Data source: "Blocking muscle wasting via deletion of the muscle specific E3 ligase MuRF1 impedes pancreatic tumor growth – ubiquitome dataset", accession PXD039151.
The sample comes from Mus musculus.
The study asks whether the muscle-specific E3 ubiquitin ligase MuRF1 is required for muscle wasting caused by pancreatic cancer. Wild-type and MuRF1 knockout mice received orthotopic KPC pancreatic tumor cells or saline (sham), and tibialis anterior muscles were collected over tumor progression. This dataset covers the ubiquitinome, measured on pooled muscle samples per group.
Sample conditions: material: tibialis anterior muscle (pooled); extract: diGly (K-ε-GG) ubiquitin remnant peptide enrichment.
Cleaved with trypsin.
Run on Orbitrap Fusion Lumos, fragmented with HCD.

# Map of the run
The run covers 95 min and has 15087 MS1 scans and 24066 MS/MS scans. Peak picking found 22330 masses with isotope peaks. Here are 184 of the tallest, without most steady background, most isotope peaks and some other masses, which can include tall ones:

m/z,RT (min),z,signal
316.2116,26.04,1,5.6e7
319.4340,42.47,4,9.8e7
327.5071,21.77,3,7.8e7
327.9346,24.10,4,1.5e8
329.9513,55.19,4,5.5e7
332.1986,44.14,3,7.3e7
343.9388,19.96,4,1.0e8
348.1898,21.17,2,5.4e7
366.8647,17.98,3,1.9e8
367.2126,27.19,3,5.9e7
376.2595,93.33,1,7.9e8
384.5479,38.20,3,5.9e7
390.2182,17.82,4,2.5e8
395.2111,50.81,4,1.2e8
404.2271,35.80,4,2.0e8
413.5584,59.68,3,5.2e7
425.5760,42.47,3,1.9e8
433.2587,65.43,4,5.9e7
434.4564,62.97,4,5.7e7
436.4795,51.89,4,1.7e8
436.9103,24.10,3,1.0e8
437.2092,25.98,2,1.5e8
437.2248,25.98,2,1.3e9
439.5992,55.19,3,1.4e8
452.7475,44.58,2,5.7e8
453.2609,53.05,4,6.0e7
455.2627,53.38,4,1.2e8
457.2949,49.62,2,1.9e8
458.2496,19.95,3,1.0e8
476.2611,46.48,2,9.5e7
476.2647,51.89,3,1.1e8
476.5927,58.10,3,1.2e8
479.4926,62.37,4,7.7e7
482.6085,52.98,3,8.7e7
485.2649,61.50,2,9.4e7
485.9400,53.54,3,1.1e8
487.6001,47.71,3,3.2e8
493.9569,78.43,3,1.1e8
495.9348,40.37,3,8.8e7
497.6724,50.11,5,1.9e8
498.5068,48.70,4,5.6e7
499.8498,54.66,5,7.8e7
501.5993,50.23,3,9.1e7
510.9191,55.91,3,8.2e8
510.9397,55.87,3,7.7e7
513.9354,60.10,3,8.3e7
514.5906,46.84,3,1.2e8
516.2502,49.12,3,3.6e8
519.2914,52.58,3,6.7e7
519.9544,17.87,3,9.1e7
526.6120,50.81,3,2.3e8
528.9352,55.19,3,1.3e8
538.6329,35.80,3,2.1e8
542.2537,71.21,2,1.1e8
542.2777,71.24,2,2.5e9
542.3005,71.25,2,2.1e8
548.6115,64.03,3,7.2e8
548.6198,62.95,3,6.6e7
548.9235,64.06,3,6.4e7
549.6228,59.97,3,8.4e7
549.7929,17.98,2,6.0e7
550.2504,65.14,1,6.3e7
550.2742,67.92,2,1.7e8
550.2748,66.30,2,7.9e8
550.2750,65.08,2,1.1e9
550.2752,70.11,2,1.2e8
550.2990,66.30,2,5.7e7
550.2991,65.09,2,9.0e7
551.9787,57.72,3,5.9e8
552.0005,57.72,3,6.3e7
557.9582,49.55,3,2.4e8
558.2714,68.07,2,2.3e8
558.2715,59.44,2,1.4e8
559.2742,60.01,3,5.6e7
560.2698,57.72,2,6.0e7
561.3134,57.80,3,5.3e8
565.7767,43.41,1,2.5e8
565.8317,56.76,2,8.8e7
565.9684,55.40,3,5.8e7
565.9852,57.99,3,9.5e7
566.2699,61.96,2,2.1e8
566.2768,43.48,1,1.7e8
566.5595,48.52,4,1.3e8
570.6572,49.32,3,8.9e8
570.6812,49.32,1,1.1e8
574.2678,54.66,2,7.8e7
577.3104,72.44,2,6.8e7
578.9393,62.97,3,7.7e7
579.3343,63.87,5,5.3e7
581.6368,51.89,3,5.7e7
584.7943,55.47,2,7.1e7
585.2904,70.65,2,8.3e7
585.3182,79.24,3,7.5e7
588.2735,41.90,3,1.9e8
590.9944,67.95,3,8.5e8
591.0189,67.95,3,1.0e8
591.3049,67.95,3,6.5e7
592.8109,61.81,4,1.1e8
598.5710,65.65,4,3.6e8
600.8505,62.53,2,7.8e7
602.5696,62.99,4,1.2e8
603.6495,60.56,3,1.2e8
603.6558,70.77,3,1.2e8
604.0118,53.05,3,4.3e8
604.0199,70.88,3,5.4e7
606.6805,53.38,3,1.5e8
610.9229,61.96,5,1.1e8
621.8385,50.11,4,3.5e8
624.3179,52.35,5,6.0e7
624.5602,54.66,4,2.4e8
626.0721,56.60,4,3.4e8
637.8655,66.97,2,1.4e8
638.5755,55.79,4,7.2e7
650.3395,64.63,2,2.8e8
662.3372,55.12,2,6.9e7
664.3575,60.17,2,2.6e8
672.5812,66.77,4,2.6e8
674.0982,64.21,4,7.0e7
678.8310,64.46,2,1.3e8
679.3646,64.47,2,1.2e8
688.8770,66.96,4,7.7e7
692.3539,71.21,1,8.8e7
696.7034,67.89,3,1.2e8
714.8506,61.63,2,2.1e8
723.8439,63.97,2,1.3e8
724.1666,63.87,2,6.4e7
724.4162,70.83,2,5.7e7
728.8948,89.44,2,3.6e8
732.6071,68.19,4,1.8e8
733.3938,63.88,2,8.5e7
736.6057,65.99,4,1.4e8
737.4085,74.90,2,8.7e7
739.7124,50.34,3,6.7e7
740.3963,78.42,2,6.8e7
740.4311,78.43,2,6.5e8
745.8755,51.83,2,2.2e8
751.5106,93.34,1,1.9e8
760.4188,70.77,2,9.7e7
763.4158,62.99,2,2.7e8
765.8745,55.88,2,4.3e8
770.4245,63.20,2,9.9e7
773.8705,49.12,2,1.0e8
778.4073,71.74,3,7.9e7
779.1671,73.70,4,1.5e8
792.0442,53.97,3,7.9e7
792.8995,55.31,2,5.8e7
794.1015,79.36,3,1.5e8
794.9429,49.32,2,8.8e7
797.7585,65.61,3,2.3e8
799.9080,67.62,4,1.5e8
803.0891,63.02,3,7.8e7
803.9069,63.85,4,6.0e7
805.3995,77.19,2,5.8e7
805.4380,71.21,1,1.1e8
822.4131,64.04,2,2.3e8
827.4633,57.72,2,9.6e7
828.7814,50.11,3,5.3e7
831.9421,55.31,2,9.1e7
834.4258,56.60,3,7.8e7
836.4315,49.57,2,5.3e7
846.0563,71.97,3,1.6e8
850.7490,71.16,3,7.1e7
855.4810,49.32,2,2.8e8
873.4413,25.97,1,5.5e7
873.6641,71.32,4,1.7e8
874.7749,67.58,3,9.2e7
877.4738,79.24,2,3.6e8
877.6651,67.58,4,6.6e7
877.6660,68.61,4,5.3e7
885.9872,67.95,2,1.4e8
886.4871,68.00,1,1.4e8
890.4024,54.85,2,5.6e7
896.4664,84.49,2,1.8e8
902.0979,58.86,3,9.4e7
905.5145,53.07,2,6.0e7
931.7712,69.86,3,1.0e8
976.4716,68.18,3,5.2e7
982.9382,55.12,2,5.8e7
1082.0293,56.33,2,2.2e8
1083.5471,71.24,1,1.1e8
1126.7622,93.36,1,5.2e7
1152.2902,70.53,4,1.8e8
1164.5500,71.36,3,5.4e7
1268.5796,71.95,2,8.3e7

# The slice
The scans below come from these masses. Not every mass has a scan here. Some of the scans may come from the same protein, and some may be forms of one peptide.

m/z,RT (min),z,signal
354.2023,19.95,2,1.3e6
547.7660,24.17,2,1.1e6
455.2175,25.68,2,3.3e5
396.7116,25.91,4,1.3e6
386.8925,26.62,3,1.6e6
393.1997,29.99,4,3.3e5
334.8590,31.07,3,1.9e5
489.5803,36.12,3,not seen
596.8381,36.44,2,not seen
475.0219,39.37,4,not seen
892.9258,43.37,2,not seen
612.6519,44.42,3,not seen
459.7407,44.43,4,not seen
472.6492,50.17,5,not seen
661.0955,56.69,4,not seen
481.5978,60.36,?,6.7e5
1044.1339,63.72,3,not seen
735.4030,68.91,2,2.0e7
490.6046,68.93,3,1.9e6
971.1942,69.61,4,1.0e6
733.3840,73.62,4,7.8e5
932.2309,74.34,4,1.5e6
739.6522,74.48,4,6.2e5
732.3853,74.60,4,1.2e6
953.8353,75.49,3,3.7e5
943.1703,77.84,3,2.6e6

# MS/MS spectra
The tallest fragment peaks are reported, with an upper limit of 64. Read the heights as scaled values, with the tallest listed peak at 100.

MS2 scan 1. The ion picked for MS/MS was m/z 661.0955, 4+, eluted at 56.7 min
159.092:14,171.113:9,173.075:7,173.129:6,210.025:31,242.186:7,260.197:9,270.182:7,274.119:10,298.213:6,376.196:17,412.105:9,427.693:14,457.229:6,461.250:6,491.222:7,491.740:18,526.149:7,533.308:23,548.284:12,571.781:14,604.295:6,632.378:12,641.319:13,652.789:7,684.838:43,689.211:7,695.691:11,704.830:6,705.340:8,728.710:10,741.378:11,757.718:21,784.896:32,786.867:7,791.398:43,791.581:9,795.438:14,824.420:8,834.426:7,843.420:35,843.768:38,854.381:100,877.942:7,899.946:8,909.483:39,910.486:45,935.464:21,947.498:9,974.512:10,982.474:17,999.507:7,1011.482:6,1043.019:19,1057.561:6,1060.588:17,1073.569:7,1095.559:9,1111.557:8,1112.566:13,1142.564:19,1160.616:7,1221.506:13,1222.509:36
Putative peptide: LGVTSVSKDSVSLSWLKPEHDGGSR
Reliability: 99%
Source protein: Titin (Ttn, A2ASS6)
Matched peaks: Imm-W (159.09), b2 (171.11), a3 (242.19), b3 (270.18), int. SW (274.12), y4 (376.20), y8^2 (427.69), y5 (491.22), y9^2 (491.74), y10^2 (548.28), y11^2 (641.32), y12^2 (684.84), y19^3 (695.69), y20^3 (728.71), y13^2 (741.38), y21^3 (757.72), y14^2 (784.90), y22^3 (791.40), y23^3 (824.42), y15^2 (834.43), y24^3 (843.42), y8 (854.38), y16^2 (877.94), y17^2 (935.46), b10 (974.51), y9 (982.47), y18^2 (999.51), y19^2 (1043.02), b11 (1073.57), y10 (1095.56), b12 (1160.62)

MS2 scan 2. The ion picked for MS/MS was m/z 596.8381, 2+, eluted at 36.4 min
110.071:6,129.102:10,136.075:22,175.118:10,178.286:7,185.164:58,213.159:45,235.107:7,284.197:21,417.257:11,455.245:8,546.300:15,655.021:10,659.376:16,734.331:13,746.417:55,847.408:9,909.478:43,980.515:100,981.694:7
Putative peptide: IVAYSIEK[+114.0429]R
Reliability: 99%
Source protein: Titin (Ttn, A2ASS6)
Matched peaks: Imm-Y (136.08), y1 (175.12), a2 (185.16), b2 (213.16), int. AY (235.11), b3 (284.20), y2 (417.26), y6^2 (455.25), y3 (546.30), y4 (659.38), y5 (746.42), y6 (909.48), y7 (980.52)

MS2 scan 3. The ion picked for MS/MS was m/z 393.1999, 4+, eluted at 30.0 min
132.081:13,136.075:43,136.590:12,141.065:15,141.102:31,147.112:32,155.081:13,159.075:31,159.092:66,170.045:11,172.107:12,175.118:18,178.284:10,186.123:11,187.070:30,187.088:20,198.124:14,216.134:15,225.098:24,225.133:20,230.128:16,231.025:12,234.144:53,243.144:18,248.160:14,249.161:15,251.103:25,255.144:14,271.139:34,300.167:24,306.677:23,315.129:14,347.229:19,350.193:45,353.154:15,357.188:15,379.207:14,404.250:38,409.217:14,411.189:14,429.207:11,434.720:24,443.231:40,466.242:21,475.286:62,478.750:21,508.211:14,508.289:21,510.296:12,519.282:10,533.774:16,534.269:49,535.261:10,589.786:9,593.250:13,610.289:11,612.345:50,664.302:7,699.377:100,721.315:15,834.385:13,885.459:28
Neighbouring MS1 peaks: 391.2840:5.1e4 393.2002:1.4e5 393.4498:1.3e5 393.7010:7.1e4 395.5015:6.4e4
Putative peptide: GK[+114.0429]GEQAWSHAGISK
Reliability: 99%
Source protein: Titin (Ttn, A2ASS6)
Matched peaks: y1 (147.11), int. GE-CO (159.08), Imm-W (159.09), int. GE (187.07), y2-H2O (216.13), int. SH (225.10), y2 (234.14), b2 (300.17), y6^2 (306.68), int. GEQ (315.13), y3 (347.23), y7^2 (350.19), int. SHAG (353.15), b3 (357.19), int. HAGI (379.21), y4 (404.25), int. K[+114.0429]GE (429.21), y8-NH3^2 (434.72), y8^2 (443.23), y5 (475.29), y9^2 (478.75), y10-H2O^2 (533.77), y10-NH3^2 (534.27), y6 (612.35), y7 (699.38), y8 (885.46)

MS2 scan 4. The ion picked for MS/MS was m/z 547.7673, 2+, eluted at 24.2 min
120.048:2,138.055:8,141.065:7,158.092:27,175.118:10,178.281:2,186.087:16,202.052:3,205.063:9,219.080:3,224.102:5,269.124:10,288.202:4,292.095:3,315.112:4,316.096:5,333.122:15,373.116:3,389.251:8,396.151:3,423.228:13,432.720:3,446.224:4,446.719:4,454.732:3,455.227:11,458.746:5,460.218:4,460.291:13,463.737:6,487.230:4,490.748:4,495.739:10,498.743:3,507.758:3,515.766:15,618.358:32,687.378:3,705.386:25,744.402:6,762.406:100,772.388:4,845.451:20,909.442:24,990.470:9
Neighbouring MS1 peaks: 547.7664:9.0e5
Putative peptide: NAM[+15.9949]GSASATIR
Reliability: 99%
Source protein: Titin (Ttn, A2ASS6)
Matched peaks: a2 (158.09), y1 (175.12), b2 (186.09), int. M[+15.9949]G (205.06), int. AM[+15.9949] (219.08), b3-CH4SO (269.12), y2 (288.20), int. M[+15.9949]GS (292.10), b3-H2O (315.11), b3-NH3 (316.10), b3 (333.12), b4-NH3 (373.12), y3 (389.25), y9-CH4SO^2 (423.23), y9-H2O^2 (446.22), y9-NH3^2 (446.72), y9^2 (455.23), y10-CH4SO^2 (458.75), y4 (460.29), y10^2 (490.75), precursor-CH4SO^2 (515.77), y6 (618.36), y7-H2O (687.38), y7 (705.39), y8-H2O (744.40), y8 (762.41), y9-CH4SO (845.45), y9 (909.44)

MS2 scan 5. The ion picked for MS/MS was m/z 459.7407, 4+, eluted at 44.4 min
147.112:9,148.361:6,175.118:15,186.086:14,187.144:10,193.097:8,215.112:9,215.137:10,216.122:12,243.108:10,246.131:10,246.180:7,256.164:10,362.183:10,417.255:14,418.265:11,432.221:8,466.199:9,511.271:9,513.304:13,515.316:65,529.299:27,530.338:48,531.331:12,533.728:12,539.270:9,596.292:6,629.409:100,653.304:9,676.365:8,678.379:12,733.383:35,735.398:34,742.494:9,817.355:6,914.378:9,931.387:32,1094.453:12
Putative peptide: YDGGSHVTNYIVLK[+114.0429]R
Reliability: 99%
Source protein: Titin (Ttn, A2ASS6)
Matched peaks: y1 (175.12), y2 (417.26), b9^2 (466.20), y3 (530.34), y4 (629.41), y5 (742.49), b8 (817.36), b9 (931.39), b10 (1094.45)

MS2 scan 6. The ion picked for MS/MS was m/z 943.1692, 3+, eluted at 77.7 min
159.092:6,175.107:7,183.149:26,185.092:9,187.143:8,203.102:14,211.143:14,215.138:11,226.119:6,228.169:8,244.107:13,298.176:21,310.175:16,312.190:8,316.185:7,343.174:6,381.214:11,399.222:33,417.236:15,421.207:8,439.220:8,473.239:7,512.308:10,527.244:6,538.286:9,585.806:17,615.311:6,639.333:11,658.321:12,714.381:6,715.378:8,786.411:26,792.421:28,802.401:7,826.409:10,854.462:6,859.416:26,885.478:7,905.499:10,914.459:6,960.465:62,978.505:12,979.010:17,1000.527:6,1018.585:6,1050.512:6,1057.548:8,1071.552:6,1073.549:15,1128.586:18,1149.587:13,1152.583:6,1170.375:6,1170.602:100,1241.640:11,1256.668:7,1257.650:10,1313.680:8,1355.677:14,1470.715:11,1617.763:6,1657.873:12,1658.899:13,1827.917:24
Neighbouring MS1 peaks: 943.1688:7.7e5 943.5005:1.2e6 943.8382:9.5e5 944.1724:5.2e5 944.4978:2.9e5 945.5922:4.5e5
Putative peptide: TTITIGWVKPLFDGGAPITGYTVEYK
Reliability: 99%
Source protein: Titin (Ttn, A2ASS6)
Matched peaks: Imm-W (159.09), a2 (175.11), int. PL-CO (183.15), b2-H2O (185.09), int. TI-CO (187.14), b2 (203.10), int. PL (211.14), int. TI (215.14), int. GAP (226.12), int. VK (228.17), int. GW (244.11), b3-H2O (298.18), y2 (310.18), int. PIT (312.19), b3 (316.19), int. GWV (343.17), b4-H2O (399.22), b4 (417.24), y3-H2O (421.21), y3 (439.22), int. PLFD (473.24), b5-H2O (512.31), y4 (538.29), y10^2 (585.81), y5 (639.33), y6 (802.40), b8-H2O (854.46), y7 (859.42), y17^2 (914.46), y8 (960.47), y18^2 (978.51), y18^2 13C (979.01), y9 (1073.55), y21^2 (1149.59), y10-H2O (1152.58), y10 (1170.60), y11 (1241.64), y23^2 (1256.67), y13 (1355.68), y14 (1470.72), y15 (1617.76), b16 (1657.87), y17 (1827.92)

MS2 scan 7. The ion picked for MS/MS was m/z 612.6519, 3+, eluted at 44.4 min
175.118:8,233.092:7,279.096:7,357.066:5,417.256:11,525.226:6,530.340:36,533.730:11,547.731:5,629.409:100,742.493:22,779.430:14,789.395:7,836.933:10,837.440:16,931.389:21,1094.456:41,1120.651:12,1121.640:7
Same neutral mass as scan 5, in a different charge state and at about the same time. Shared peaks include that scan's b9, b10, y1, y2, y3, y4 and y5.
Putative peptide: YDGGSHVTNYIVLK[+114.0429]R
Reliability: 99%
Source protein: Titin (Ttn, A2ASS6)
Matched peaks: y1 (175.12), b2 (279.10), y2 (417.26), y3 (530.34), b10^2 (547.73), y4 (629.41), y5 (742.49), y13^2 (779.43), y14^2 (836.93), y14^2 13C (837.44), b9 (931.39), b10 (1094.46), y8 (1120.65)

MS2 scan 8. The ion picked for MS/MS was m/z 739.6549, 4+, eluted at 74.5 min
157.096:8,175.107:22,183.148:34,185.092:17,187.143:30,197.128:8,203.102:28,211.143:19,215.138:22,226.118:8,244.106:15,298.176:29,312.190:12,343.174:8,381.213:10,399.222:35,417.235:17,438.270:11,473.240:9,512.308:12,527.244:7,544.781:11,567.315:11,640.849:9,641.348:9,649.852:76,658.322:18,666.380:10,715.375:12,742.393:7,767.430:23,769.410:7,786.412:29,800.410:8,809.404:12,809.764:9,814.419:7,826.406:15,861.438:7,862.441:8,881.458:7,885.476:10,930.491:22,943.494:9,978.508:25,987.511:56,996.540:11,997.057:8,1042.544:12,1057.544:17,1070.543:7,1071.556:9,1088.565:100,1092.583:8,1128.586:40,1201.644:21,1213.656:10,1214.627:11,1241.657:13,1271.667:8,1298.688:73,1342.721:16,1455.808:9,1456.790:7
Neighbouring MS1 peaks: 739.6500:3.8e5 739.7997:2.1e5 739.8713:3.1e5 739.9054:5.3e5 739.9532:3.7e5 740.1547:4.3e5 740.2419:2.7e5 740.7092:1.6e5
Against scan 6, this peptide measures about 128.10 Da heavier. The peaks in common include that scan's b2 and b4. Moved by the same mass: that scan's y2 to 438.27 (y3 here), y3 to 567.32 (y4 here), y4 to 666.38 (y5 here), y5 to 767.43 (y6 here), y6 to 930.49 (y7 here).
Putative peptide: TTITIGWVKPLFDGGAPITGYTVEYKK
Reliability: 99%
Source protein: Titin (Ttn, A2ASS6)
Matched peaks: a2 (175.11), int. PL-CO (183.15), b2-H2O (185.09), int. TI-CO (187.14), int. TI-H2O (197.13), b2 (203.10), int. PL (211.14), int. TI (215.14), int. GAP (226.12), int. GW (244.11), b3-H2O (298.18), int. PIT (312.19), int. GWV (343.17), b4-H2O (399.22), b4 (417.24), y3 (438.27), int. PLFD (473.24), b5-H2O (512.31), y9^2 (544.78), y4 (567.32), y11-H2O^2 (640.85), y11-NH3^2 (641.35), y11^2 (649.85), y5 (666.38), y14^2 (742.39), y6 (767.43), y7 (930.49), y18^2 (978.51), y8 (987.51), y19^2 (1042.54), y9-H2O (1070.54), y9 (1088.57), y10 (1201.64), y22^2 (1213.66), y11 (1298.69)

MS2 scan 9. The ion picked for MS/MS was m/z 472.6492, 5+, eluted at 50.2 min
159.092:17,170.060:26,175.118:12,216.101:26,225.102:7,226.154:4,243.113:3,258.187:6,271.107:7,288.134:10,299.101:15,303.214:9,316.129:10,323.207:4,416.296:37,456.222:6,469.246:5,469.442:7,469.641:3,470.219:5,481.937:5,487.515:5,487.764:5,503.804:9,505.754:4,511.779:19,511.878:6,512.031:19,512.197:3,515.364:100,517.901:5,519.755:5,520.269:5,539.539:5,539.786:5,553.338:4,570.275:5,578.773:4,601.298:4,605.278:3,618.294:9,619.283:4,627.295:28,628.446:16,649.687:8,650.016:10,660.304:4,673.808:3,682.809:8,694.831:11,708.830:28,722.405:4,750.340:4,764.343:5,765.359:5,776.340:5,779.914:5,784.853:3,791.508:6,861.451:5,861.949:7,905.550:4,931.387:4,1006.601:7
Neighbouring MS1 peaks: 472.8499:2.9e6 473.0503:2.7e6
Putative peptide: WEPPKYDGGSHVTNYIVLKR
Reliability: 99%
Source protein: Titin (Ttn, A2ASS6)
Matched peaks: Imm-W (159.09), y1 (175.12), int. PK (226.15), y4^2 (258.19), a2 (288.13), y2 (303.21), b2 (316.13), int. PPK (323.21), y3 (416.30), precursor-NH3^5 (469.25), precursor-NH3^5 13C (469.44), precursor-NH3^5 13C2 (469.64), y13^3 (481.94), y8^2 (503.80), y4 (515.36), y9^2 (553.34), int. PPKYD (601.30), y5 (628.45), y17^3 (649.69), y17^3 13C (650.02), y13^2 (722.41), b14-NH3^2 (776.34), y14^2 (779.91), b14^2 (784.85), y6 (791.51), y15^2 (861.45), y15^2 13C (861.95), y7 (905.55), y8 (1006.60)

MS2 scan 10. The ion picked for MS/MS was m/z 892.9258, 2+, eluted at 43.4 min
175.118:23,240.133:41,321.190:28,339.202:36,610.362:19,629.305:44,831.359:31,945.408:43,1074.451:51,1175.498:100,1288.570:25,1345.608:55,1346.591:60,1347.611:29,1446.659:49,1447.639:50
Putative peptide: [-17.0265]-QKVTGLTENSDYQYR
Reliability: 99%
Source protein: Titin (Ttn, A2ASS6)
Matched peaks: y1 (175.12), b2 (240.13), b3-H2O (321.19), b3 (339.20), b6 (610.36), y4 (629.31), y6 (831.36), y7 (945.41), y8 (1074.45), y9 (1175.50), y10 (1288.57), y11 (1345.61), y12 (1446.66)

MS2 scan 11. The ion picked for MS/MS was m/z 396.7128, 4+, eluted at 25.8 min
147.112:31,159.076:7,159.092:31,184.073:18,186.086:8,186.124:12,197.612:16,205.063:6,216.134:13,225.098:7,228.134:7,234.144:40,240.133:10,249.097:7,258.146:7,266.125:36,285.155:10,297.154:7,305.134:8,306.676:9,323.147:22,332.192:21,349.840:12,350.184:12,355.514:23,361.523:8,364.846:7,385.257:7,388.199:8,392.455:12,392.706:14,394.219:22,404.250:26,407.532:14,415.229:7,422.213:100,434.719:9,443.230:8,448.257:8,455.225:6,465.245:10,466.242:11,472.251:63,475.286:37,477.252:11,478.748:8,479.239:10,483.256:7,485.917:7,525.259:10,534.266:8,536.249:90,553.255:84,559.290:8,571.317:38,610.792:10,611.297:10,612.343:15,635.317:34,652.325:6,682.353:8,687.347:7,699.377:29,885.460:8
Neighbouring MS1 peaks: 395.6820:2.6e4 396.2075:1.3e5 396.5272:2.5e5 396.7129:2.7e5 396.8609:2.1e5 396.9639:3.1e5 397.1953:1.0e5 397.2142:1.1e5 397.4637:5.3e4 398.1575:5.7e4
Against scan 3, this peptide measures about 14.05 Da heavier. The peaks in common include that scan's y1, y2, y4, y5, y6, y6^2 and y9^2.
Putative peptide: KGKGEQAWSHAGISK
Reliability: 99%
Source protein: Titin (Ttn, A2ASS6)
Matched peaks: y1 (147.11), Imm-W (159.09), b2 (186.12), y2-H2O (216.13), y2 (234.14), int. GIS-H2O (240.13), int. GIS (258.15), int. HAG (266.13), y6^2 (306.68), precursor-NH3^4 (392.46), precursor-NH3^4 13C (392.71), y4 (404.25), b8-NH3^2 (434.72), b8^2 (443.23), y5 (475.29), y9^2 (478.75), b5-NH3 (483.26), y14^3 (485.92), y10-NH3^2 (534.27), b12-NH3^2 (610.79), b12-NH3^2 13C (611.30), y6 (612.34), b7-NH3 (682.35), b7 (699.38), b8 (885.46)

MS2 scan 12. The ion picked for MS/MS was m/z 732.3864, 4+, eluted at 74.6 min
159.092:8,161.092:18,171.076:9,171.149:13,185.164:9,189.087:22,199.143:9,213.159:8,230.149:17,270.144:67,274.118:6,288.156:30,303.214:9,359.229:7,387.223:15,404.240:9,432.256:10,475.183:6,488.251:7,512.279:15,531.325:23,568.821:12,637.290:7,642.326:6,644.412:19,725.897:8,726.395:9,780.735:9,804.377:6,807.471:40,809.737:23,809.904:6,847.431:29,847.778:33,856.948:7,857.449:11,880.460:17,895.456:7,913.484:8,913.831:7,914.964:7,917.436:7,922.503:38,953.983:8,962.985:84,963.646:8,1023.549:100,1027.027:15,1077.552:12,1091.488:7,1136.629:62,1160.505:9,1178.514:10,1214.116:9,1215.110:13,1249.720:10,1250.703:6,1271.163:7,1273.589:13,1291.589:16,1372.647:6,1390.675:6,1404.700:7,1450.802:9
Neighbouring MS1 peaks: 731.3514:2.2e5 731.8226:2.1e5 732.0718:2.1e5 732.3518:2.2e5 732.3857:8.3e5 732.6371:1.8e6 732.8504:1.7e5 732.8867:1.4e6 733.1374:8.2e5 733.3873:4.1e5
Putative peptide: TSVVLSWTKPDFDGGSIITDYLVERK
Reliability: 99%
Source protein: Titin (Ttn, A2ASS6)
Matched peaks: Imm-W (159.09), a2 (161.09), b2-H2O (171.08), int. VV-CO (171.15), int. VL-CO (185.16), b2 (189.09), int. VV (199.14), int. VL (213.16), int. TK (230.15), b3-H2O (270.14), int. SW (274.12), b3 (288.16), y2 (303.21), a4 (359.23), b4 (387.22), y6^2 (404.24), y3 (432.26), int. PDFD (475.18), int. LSWT (488.25), y8^2 (512.28), y4 (531.33), y9^2 (568.82), y17^3 (642.33), y5 (644.41), y13^2 (725.90), y13^2 13C (726.40), y20^3 (780.74), y6 (807.47), y21^3 (809.74), y22^3 (847.43), y15^2 (856.95), y15^2 13C (857.45), y23^3 (880.46), y24^3 (913.48), y7 (922.50), y17-H2O^2 (953.98), y17^2 (962.99), y8 (1023.55), y18^2 (1027.03), y19^2 (1077.55), y9 (1136.63), y21^2 (1214.12), y10 (1249.72), y13 (1450.80)

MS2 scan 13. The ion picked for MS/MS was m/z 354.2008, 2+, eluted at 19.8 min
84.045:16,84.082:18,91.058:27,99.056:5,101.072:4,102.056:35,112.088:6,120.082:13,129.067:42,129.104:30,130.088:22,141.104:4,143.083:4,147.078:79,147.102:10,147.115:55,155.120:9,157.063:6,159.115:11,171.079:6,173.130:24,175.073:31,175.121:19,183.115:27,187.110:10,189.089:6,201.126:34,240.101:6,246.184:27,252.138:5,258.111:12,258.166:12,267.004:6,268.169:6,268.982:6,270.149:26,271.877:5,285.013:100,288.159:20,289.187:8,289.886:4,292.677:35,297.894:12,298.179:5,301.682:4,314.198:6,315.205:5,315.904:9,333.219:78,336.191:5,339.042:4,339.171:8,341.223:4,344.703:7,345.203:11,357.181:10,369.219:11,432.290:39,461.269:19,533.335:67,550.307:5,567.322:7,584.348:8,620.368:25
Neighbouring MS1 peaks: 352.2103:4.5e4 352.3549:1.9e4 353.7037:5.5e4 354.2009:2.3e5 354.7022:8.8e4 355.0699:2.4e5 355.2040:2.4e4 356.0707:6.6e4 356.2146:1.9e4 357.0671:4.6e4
Putative peptide: SSTVSVK
Reliability: 99%
Source protein: Titin (Ttn, A2ASS6)
Matched peaks: Imm-K-NH3 (84.08), y1-H2O (129.10), y1-NH3 (130.09), a2 (147.08), y1 (147.12), b2-H2O (157.06), int. VS-CO (159.12), int. ST-H2O (171.08), int. TV-CO (173.13), b2 (175.07), int. TV-H2O (183.12), int. VS (187.11), int. ST (189.09), int. TV (201.13), y2 (246.18), b3-H2O (258.11), y5-H2O^2 (258.17), int. STV-H2O (270.15), int. STV (288.16), y6-H2O^2 (301.68), y3-H2O (315.21), y3 (333.22), precursor-H2O^2 (345.20), b4-H2O (357.18), y4 (432.29), y5 (533.34), y6 (620.37)

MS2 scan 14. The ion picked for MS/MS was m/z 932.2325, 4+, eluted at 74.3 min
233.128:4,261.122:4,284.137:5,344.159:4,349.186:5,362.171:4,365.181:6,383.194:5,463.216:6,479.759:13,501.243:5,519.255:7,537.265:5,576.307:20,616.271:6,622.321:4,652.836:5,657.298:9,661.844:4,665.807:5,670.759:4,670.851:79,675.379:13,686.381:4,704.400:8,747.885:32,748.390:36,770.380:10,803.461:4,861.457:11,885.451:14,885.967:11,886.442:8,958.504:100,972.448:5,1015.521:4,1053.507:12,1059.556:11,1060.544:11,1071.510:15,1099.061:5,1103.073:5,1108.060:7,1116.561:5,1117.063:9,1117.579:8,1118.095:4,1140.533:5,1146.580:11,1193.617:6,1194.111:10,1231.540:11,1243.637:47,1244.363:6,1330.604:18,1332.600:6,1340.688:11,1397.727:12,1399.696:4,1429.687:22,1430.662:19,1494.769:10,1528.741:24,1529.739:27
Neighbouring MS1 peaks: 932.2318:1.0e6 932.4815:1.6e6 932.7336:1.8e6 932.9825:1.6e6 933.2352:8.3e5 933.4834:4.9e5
Putative peptide: FGISDHIDSVC[+57.0215]VVVKLPYTTPGPPSTPWVSNVTR
Reliability: 99%
Source protein: Titin (Ttn, A2ASS6)
Matched peaks: int. PY-CO (233.13), int. PY (261.12), int. PW (284.14), int. PYT-H2O (344.16), int. PGPP (349.19), int. PYT (362.17), int. PPST (383.19), int. PYTT (463.22), y8^2 (479.76), int. PGPPST (537.27), y5 (576.31), b11^2 (616.27), y11^2 (622.32), b6 (657.30), y12-H2O^2 (661.84), b12^2 (665.81), y12^2 (670.85), y6 (675.38), y14^2 (747.89), y14^2 13C (748.39), b7 (770.38), y7 (861.46), b16^2 (885.45), y8 (958.50), b9 (972.45), b18^2 (1015.52), b10-H2O (1053.51), y9 (1059.56), b10 (1071.51), b20-NH3^2 (1108.06), b20^2 (1116.56), b20^2 13C (1117.06), y10 (1146.58), b22^2 (1193.62), b22^2 13C (1194.11), b11 (1231.54), y11 (1243.64), b12 (1330.60), y12 (1340.69), y13 (1397.73), b13 (1429.69), y14 (1494.77), b14 (1528.74), b14 13C (1529.74)

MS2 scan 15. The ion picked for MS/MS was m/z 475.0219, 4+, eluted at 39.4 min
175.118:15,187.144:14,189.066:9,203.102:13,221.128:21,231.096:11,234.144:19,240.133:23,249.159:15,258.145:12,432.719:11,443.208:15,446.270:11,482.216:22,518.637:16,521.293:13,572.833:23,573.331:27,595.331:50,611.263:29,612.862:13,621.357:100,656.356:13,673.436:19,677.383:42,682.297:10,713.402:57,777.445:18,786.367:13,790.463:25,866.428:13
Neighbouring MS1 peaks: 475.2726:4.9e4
Putative peptide: ITEKPSPPEKLGVTSVSK
Reliability: 99%
Source protein: Titin (Ttn, A2ASS6)
Matched peaks: a2 (187.14), int. TE-CO (203.10), int. TE (231.10), y2 (234.14), int. EK-H2O (240.13), int. EK (258.15), y15^3 (518.64), y5 (521.29), y11^2 (572.83), y11^2 13C (573.33), y17^3 (595.33), y12^2 (621.36), b6 (656.36), y7 (677.38), y14^2 (713.40), y15^2 (777.45), y8 (790.46)

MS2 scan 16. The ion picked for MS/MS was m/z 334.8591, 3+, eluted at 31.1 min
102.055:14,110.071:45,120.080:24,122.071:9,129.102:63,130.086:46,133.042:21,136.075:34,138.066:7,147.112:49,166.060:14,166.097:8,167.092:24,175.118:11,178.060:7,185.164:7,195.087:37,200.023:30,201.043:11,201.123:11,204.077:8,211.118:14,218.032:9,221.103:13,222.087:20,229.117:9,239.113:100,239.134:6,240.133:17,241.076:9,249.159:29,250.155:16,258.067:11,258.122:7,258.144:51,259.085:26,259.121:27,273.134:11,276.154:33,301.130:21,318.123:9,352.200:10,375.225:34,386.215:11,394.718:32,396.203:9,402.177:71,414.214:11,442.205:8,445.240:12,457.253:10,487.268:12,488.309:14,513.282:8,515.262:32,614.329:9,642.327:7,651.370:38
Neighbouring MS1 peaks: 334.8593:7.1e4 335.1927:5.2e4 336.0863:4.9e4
Putative peptide: ITHYIVEK
Reliability: 99%
Source protein: Titin (Ttn, A2ASS6)
Matched peaks: Imm-E (102.06), Imm-H (110.07), y1-H2O (129.10), y1-NH3 (130.09), Imm-Y (136.08), y1 (147.11), y2-H2O (258.14), y2 (276.15), b3 (352.20), y3 (375.23), y6^2 (394.72), int. THY (402.18), int. HYI (414.21), y7^2 (445.24), a4 (487.27), y4 (488.31), int. HYIV (513.28), b4 (515.26), y5 (651.37)

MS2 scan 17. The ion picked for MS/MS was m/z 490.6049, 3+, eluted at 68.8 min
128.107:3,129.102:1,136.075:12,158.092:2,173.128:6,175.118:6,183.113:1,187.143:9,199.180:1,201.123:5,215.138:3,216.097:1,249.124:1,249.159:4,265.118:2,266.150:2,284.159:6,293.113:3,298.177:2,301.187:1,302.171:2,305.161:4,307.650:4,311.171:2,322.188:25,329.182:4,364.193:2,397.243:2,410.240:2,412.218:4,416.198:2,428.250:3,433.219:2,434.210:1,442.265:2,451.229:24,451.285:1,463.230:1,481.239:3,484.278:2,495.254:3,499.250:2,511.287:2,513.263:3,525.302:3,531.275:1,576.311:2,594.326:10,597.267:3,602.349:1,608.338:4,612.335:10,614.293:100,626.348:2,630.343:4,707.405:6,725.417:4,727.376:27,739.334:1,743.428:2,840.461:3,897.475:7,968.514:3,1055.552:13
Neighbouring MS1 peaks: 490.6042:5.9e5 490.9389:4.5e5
Putative peptide: VTTISAGLIYEFR
Reliability: 99%
Source protein: Titin (Ttn, A2ASS6)
Matched peaks: Imm-Y (136.08), y1-NH3 (158.09), a2 (173.13), y1 (175.12), b2-H2O (183.11), int. TI-CO (187.14), b2 (201.12), int. TI (215.14), int. SAG (216.10), int. YE-CO (265.12), b3-H2O (284.16), int. YE (293.11), b3 (302.17), y2-NH3 (305.16), y4^2 (307.65), y2 (322.19), int. ISAG (329.18), y5^2 (364.19), b4-H2O (397.24), y6-NH3^2 (412.22), y3-H2O (433.22), y3 (451.23), b5-H2O (484.28), y10-NH3^2 (576.31), y4-NH3 (597.27), a7 (602.35), b7-H2O (612.34), y4 (614.29), b7 (630.34), b8-H2O (725.42), y5 (727.38), b8 (743.43), y6 (840.46), y7 (897.48), y8 (968.51), y9 (1055.55)

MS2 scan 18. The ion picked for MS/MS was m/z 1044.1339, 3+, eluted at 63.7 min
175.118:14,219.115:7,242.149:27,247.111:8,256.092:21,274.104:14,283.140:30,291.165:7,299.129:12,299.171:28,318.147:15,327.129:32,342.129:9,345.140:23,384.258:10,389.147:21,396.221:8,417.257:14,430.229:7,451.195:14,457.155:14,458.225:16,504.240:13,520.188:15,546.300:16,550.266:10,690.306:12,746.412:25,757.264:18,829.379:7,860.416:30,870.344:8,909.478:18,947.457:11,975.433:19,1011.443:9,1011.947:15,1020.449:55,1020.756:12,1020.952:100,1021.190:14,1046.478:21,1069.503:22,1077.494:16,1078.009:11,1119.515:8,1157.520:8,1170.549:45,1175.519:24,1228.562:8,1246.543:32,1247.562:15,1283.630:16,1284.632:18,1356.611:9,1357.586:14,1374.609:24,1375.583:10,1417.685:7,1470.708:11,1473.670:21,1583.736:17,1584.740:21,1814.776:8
Putative peptide: ADSAIMSWDIPEDDGGGEITC[+57.0215]YSIEK[+114.0429]R selected as M+1
Reliability: 99%
Source protein: Titin (Ttn, A2ASS6)
Matched peaks: y1 (175.12), b3-H2O (256.09), b3 (274.10), b4-H2O (327.13), int. PED (342.13), b4 (345.14), int. SWD (389.15), y2 (417.26), a5 (430.23), int. PEDD (457.16), b5 (458.23), int. MSWD (520.19), y3 (546.30), y5 (746.41), y6 (909.48), y17-H2O^2 (1011.44), y17-NH3^2 (1011.95), y17^2 (1020.45), y17^2 13C (1020.95), y7 (1069.50), y8 (1170.55), y9 (1283.63), y9 13C (1284.63), y13 (1583.74), y13 13C (1584.74)

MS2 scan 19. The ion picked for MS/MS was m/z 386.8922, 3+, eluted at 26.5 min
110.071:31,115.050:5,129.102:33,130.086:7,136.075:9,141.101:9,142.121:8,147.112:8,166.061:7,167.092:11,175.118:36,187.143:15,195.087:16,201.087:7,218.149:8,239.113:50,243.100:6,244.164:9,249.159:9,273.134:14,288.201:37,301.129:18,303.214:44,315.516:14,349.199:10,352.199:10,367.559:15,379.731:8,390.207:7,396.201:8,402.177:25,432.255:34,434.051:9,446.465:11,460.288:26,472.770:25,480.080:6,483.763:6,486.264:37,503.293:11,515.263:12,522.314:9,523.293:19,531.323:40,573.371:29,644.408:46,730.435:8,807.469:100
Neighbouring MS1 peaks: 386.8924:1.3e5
Compared with scan 16, this peptide measures about 156.10 Da heavier. The peaks in common include that scan's b3 and b4. Shifted by that mass: scan 16's y1 to 303.21 (y2 here), y2 to 432.26 (y3 here), y3 to 531.32 (y4 here), y4 to 644.41 (y5 here), y5 to 807.47 (y6 here).
Putative peptide: ITHYIVEKR
Reliability: 99%
Source protein: Titin (Ttn, A2ASS6)
Matched peaks: Imm-H (110.07), Imm-Y (136.08), y1 (175.12), a2 (187.14), int. TH (239.11), int. HY-CO (273.13), int. HY (301.13), y2 (303.21), y7^3 (315.52), y8^3 (349.20), b3 (352.20), int. THY (402.18), y3 (432.26), y7^2 (472.77), b4 (515.26), y8^2 (523.29), y4 (531.32), y5 (644.41), y6 (807.47)

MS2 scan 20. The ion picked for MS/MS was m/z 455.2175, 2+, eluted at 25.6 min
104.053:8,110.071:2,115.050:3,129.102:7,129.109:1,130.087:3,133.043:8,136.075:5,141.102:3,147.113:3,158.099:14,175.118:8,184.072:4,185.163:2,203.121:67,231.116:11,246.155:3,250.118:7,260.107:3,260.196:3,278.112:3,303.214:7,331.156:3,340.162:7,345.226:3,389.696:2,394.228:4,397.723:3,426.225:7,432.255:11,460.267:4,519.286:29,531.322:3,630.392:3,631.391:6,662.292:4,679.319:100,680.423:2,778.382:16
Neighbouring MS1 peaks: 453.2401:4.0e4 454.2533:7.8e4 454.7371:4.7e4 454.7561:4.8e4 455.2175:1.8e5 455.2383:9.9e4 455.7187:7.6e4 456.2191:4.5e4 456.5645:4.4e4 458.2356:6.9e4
Putative peptide: MVC[+57.0215]SSVAR
Reliability: 99%
Source protein: Titin (Ttn, A2ASS6)
Matched peaks: Imm-M (104.05), Imm-C(cam) (133.04), y1 (175.12), a2 (203.12), b2 (231.12), y2 (246.16), int. VC[+57.0215] (260.11), y6-H2O^2 (331.16), y6^2 (340.16), y3 (345.23), y7^2 (389.70), y4 (432.26), y5 (519.29), y6-NH3 (662.29), y6 (679.32), y7 (778.38)

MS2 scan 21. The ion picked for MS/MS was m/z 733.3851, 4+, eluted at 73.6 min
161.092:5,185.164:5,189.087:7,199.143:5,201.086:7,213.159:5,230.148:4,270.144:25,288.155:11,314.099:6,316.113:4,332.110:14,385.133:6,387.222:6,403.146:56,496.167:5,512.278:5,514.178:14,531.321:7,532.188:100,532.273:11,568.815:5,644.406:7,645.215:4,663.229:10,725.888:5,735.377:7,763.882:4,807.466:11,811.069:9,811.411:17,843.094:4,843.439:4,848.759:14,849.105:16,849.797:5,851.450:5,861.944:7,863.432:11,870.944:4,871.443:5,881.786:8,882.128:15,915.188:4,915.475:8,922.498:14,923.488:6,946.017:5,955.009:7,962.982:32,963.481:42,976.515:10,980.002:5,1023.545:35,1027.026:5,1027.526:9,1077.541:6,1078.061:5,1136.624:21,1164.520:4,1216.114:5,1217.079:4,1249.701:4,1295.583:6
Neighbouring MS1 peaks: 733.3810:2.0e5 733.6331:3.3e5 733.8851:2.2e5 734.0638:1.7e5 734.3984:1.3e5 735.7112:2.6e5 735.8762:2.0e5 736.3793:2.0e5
Against scan 12, this peptide measures about 3.99 Da heavier. Recurring here: scan 12's y8^2, y9, y9^2, y10, y13^2, y17^2, y18^2 and y19^2. Moved by the same mass, divided by the ion's charge: that scan's y21^2 to 1216.11, y21^3 to 811.07, y22^3 to 848.76, y23^3 to 881.79.
Putative peptide: TSVVLSW[+3.9949]TKPDFDGGSIITDYLVERK
Reliability: 85%
Other candidates: other [15%]
Source protein: Titin (Ttn, A2ASS6)
Matched peaks: a2 (161.09), b2 (189.09), b3-H2O (270.14), b3 (288.16), b4 (387.22), y8^2 (512.28), y4 (531.32), y9^2 (568.82), y5 (644.41), y13^2 (725.89), y6 (807.47), y21^3 (811.07), y22^3 (848.76), y23^3 (881.79), y23^3 13C (882.13), y7 (922.50), y17^2 (962.98), y17^2 13C (963.48), y8 (1023.55), y18^2 (1027.03), y18^2 13C (1027.53), y19^2 (1077.54), y9 (1136.62), y21^2 (1216.11), y10 (1249.70)

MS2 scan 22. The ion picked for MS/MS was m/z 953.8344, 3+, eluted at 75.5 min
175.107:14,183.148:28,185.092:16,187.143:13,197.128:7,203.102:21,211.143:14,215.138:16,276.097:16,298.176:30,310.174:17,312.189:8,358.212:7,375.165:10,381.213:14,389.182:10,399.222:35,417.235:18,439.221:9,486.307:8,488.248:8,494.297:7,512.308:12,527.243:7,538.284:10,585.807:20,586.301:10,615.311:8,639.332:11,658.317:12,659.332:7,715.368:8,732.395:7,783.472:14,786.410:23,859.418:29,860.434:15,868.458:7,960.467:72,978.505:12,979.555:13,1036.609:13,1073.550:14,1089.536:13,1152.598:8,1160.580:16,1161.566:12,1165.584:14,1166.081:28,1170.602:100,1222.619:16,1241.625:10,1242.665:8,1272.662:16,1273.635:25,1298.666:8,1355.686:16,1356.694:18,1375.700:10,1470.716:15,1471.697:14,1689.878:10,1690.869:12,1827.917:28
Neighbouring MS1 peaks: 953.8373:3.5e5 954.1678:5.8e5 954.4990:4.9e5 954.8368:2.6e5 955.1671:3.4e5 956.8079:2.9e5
Against scan 6, this peptide measures about 32.00 Da heavier. Shared peaks include scan 6's y9, y10, y10^2, y11, y13, y14, y17 and y18^2. Moved by the same mass, divided by the ion's charge: that scan's b16 to 1689.88, y21^2 to 1165.58, y23^2 to 1272.66.
Putative peptide: TTITIGW[+31.9898]VKPLFDGGAPITGYTVEYK
Reliability: 85%
Other candidates: other [15%]
Source protein: Titin (Ttn, A2ASS6)
Matched peaks: a2 (175.11), int. PL-CO (183.15), b2-H2O (185.09), int. TI-CO (187.14), int. TI-H2O (197.13), b2 (203.10), int. PL (211.14), int. TI (215.14), int. GW[+31.9898] (276.10), b3-H2O (298.18), y2 (310.17), int. PIT (312.19), int. PLF (358.21), int. GW[+31.9898]V (375.17), int. IGW[+31.9898] (389.18), b4-H2O (399.22), b4 (417.24), y3 (439.22), int. KPLF (486.31), int. IGW[+31.9898]V (488.25), b5-H2O (512.31), y4 (538.28), y10^2 (585.81), y5 (639.33), y7 (859.42), y8 (960.47), y18^2 (978.51), y9 (1073.55), y10-H2O (1152.60), y21^2 (1165.58), y21^2 13C (1166.08), y10 (1170.60), y11 (1241.63), y23^2 (1272.66), y12 (1298.67), y13 (1355.69), y13 13C (1356.69), y14 (1470.72), b16 (1689.88), b16 13C (1690.87), y17 (1827.92)

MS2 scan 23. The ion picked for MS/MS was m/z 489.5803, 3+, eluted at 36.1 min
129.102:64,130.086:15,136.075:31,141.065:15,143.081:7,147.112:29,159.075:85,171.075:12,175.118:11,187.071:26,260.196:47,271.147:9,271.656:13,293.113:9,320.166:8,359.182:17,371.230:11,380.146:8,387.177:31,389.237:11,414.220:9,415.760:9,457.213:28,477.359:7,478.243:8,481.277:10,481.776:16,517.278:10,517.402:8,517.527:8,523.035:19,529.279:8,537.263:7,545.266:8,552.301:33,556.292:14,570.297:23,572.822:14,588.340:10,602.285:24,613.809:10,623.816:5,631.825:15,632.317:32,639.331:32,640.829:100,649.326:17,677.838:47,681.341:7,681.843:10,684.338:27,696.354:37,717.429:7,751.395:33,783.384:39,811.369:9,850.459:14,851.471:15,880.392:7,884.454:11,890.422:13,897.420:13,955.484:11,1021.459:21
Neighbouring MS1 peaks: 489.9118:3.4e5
Putative peptide: DANRLNSGSYELK
Reliability: 99%
Source protein: Titin (Ttn, A2ASS6)
Matched peaks: y1-H2O (129.10), y1-NH3 (130.09), Imm-Y (136.08), y1 (147.11), a2 (159.08), b2 (187.07), y2 (260.20), int. YE (293.11), y5^2 (320.17), y3-H2O (371.23), int. SYE (380.15), y3 (389.24), b4 (457.21), y4 (552.30), b5 (570.30), y11-H2O^2 (631.83), y11-NH3^2 (632.32), y5 (639.33), y11^2 (640.83), b6 (684.34), y6 (696.35), y7 (783.38), b8-NH3 (811.37), y8-NH3 (880.39), y8 (897.42)

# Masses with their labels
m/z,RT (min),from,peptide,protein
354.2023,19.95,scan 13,SSTVSVK,Ttn
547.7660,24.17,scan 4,NAM[+15.9949]GSASATIR,Ttn
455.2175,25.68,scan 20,MVC[+57.0215]SSVAR,Ttn
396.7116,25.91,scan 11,KGKGEQAWSHAGISK,Ttn
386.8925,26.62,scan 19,ITHYIVEKR,Ttn
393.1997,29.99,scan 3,GK[+114.0429]GEQAWSHAGISK,Ttn
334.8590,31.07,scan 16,ITHYIVEK,Ttn
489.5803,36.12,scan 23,DANRLNSGSYELK,Ttn
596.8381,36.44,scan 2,IVAYSIEK[+114.0429]R,Ttn
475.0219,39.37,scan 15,ITEKPSPPEKLGVTSVSK,Ttn
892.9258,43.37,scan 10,[-17.0265]-QKVTGLTENSDYQYR,Ttn
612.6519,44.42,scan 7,YDGGSHVTNYIVLK[+114.0429]R,Ttn
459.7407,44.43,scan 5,YDGGSHVTNYIVLK[+114.0429]R,Ttn
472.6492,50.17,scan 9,WEPPKYDGGSHVTNYIVLKR,Ttn
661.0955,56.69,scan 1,LGVTSVSKDSVSLSWLKPEHDGGSR,Ttn
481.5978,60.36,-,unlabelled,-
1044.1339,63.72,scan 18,ADSAIMSWDIPEDDGGGEITC[+57.0215]YSIEK[+114.0429]R selected as M+1,Ttn
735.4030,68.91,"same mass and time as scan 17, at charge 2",VTTISAGLIYEFR,Ttn
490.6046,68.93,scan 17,VTTISAGLIYEFR,Ttn
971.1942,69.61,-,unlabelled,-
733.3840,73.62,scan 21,TSVVLSW[+3.9949]TKPDFDGGSIITDYLVERK,Ttn
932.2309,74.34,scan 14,FGISDHIDSVC[+57.0215]VVVKLPYTTPGPPSTPWVSNVTR,Ttn
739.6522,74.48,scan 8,TTITIGWVKPLFDGGAPITGYTVEYKK,Ttn
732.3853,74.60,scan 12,TSVVLSWTKPDFDGGSIITDYLVERK,Ttn
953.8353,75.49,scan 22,TTITIGW[+31.9898]VKPLFDGGAPITGYTVEYK,Ttn
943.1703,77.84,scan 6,TTITIGWVKPLFDGGAPITGYTVEYK,Ttn

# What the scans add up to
- Scans 1, 2, 3, 4, 5, 6, 7, 8, 9, 10, 11, 12, 13, 14, 15, 16, 17, 18, 19, 20, 21, 22 and 23: 20 peptides of Titin (Ttn, A2ASS6). These scans cover residues 27887-27913, 28160-28194, 28380-28399, 28439-28472, 28520-28532, 28723-28735, 28738-28748, 28787-28795, 28914-28928, 29144-29150, 29266-29305, 29460-29486, 29495-29502 and 29675-29683 of its 35213 residues.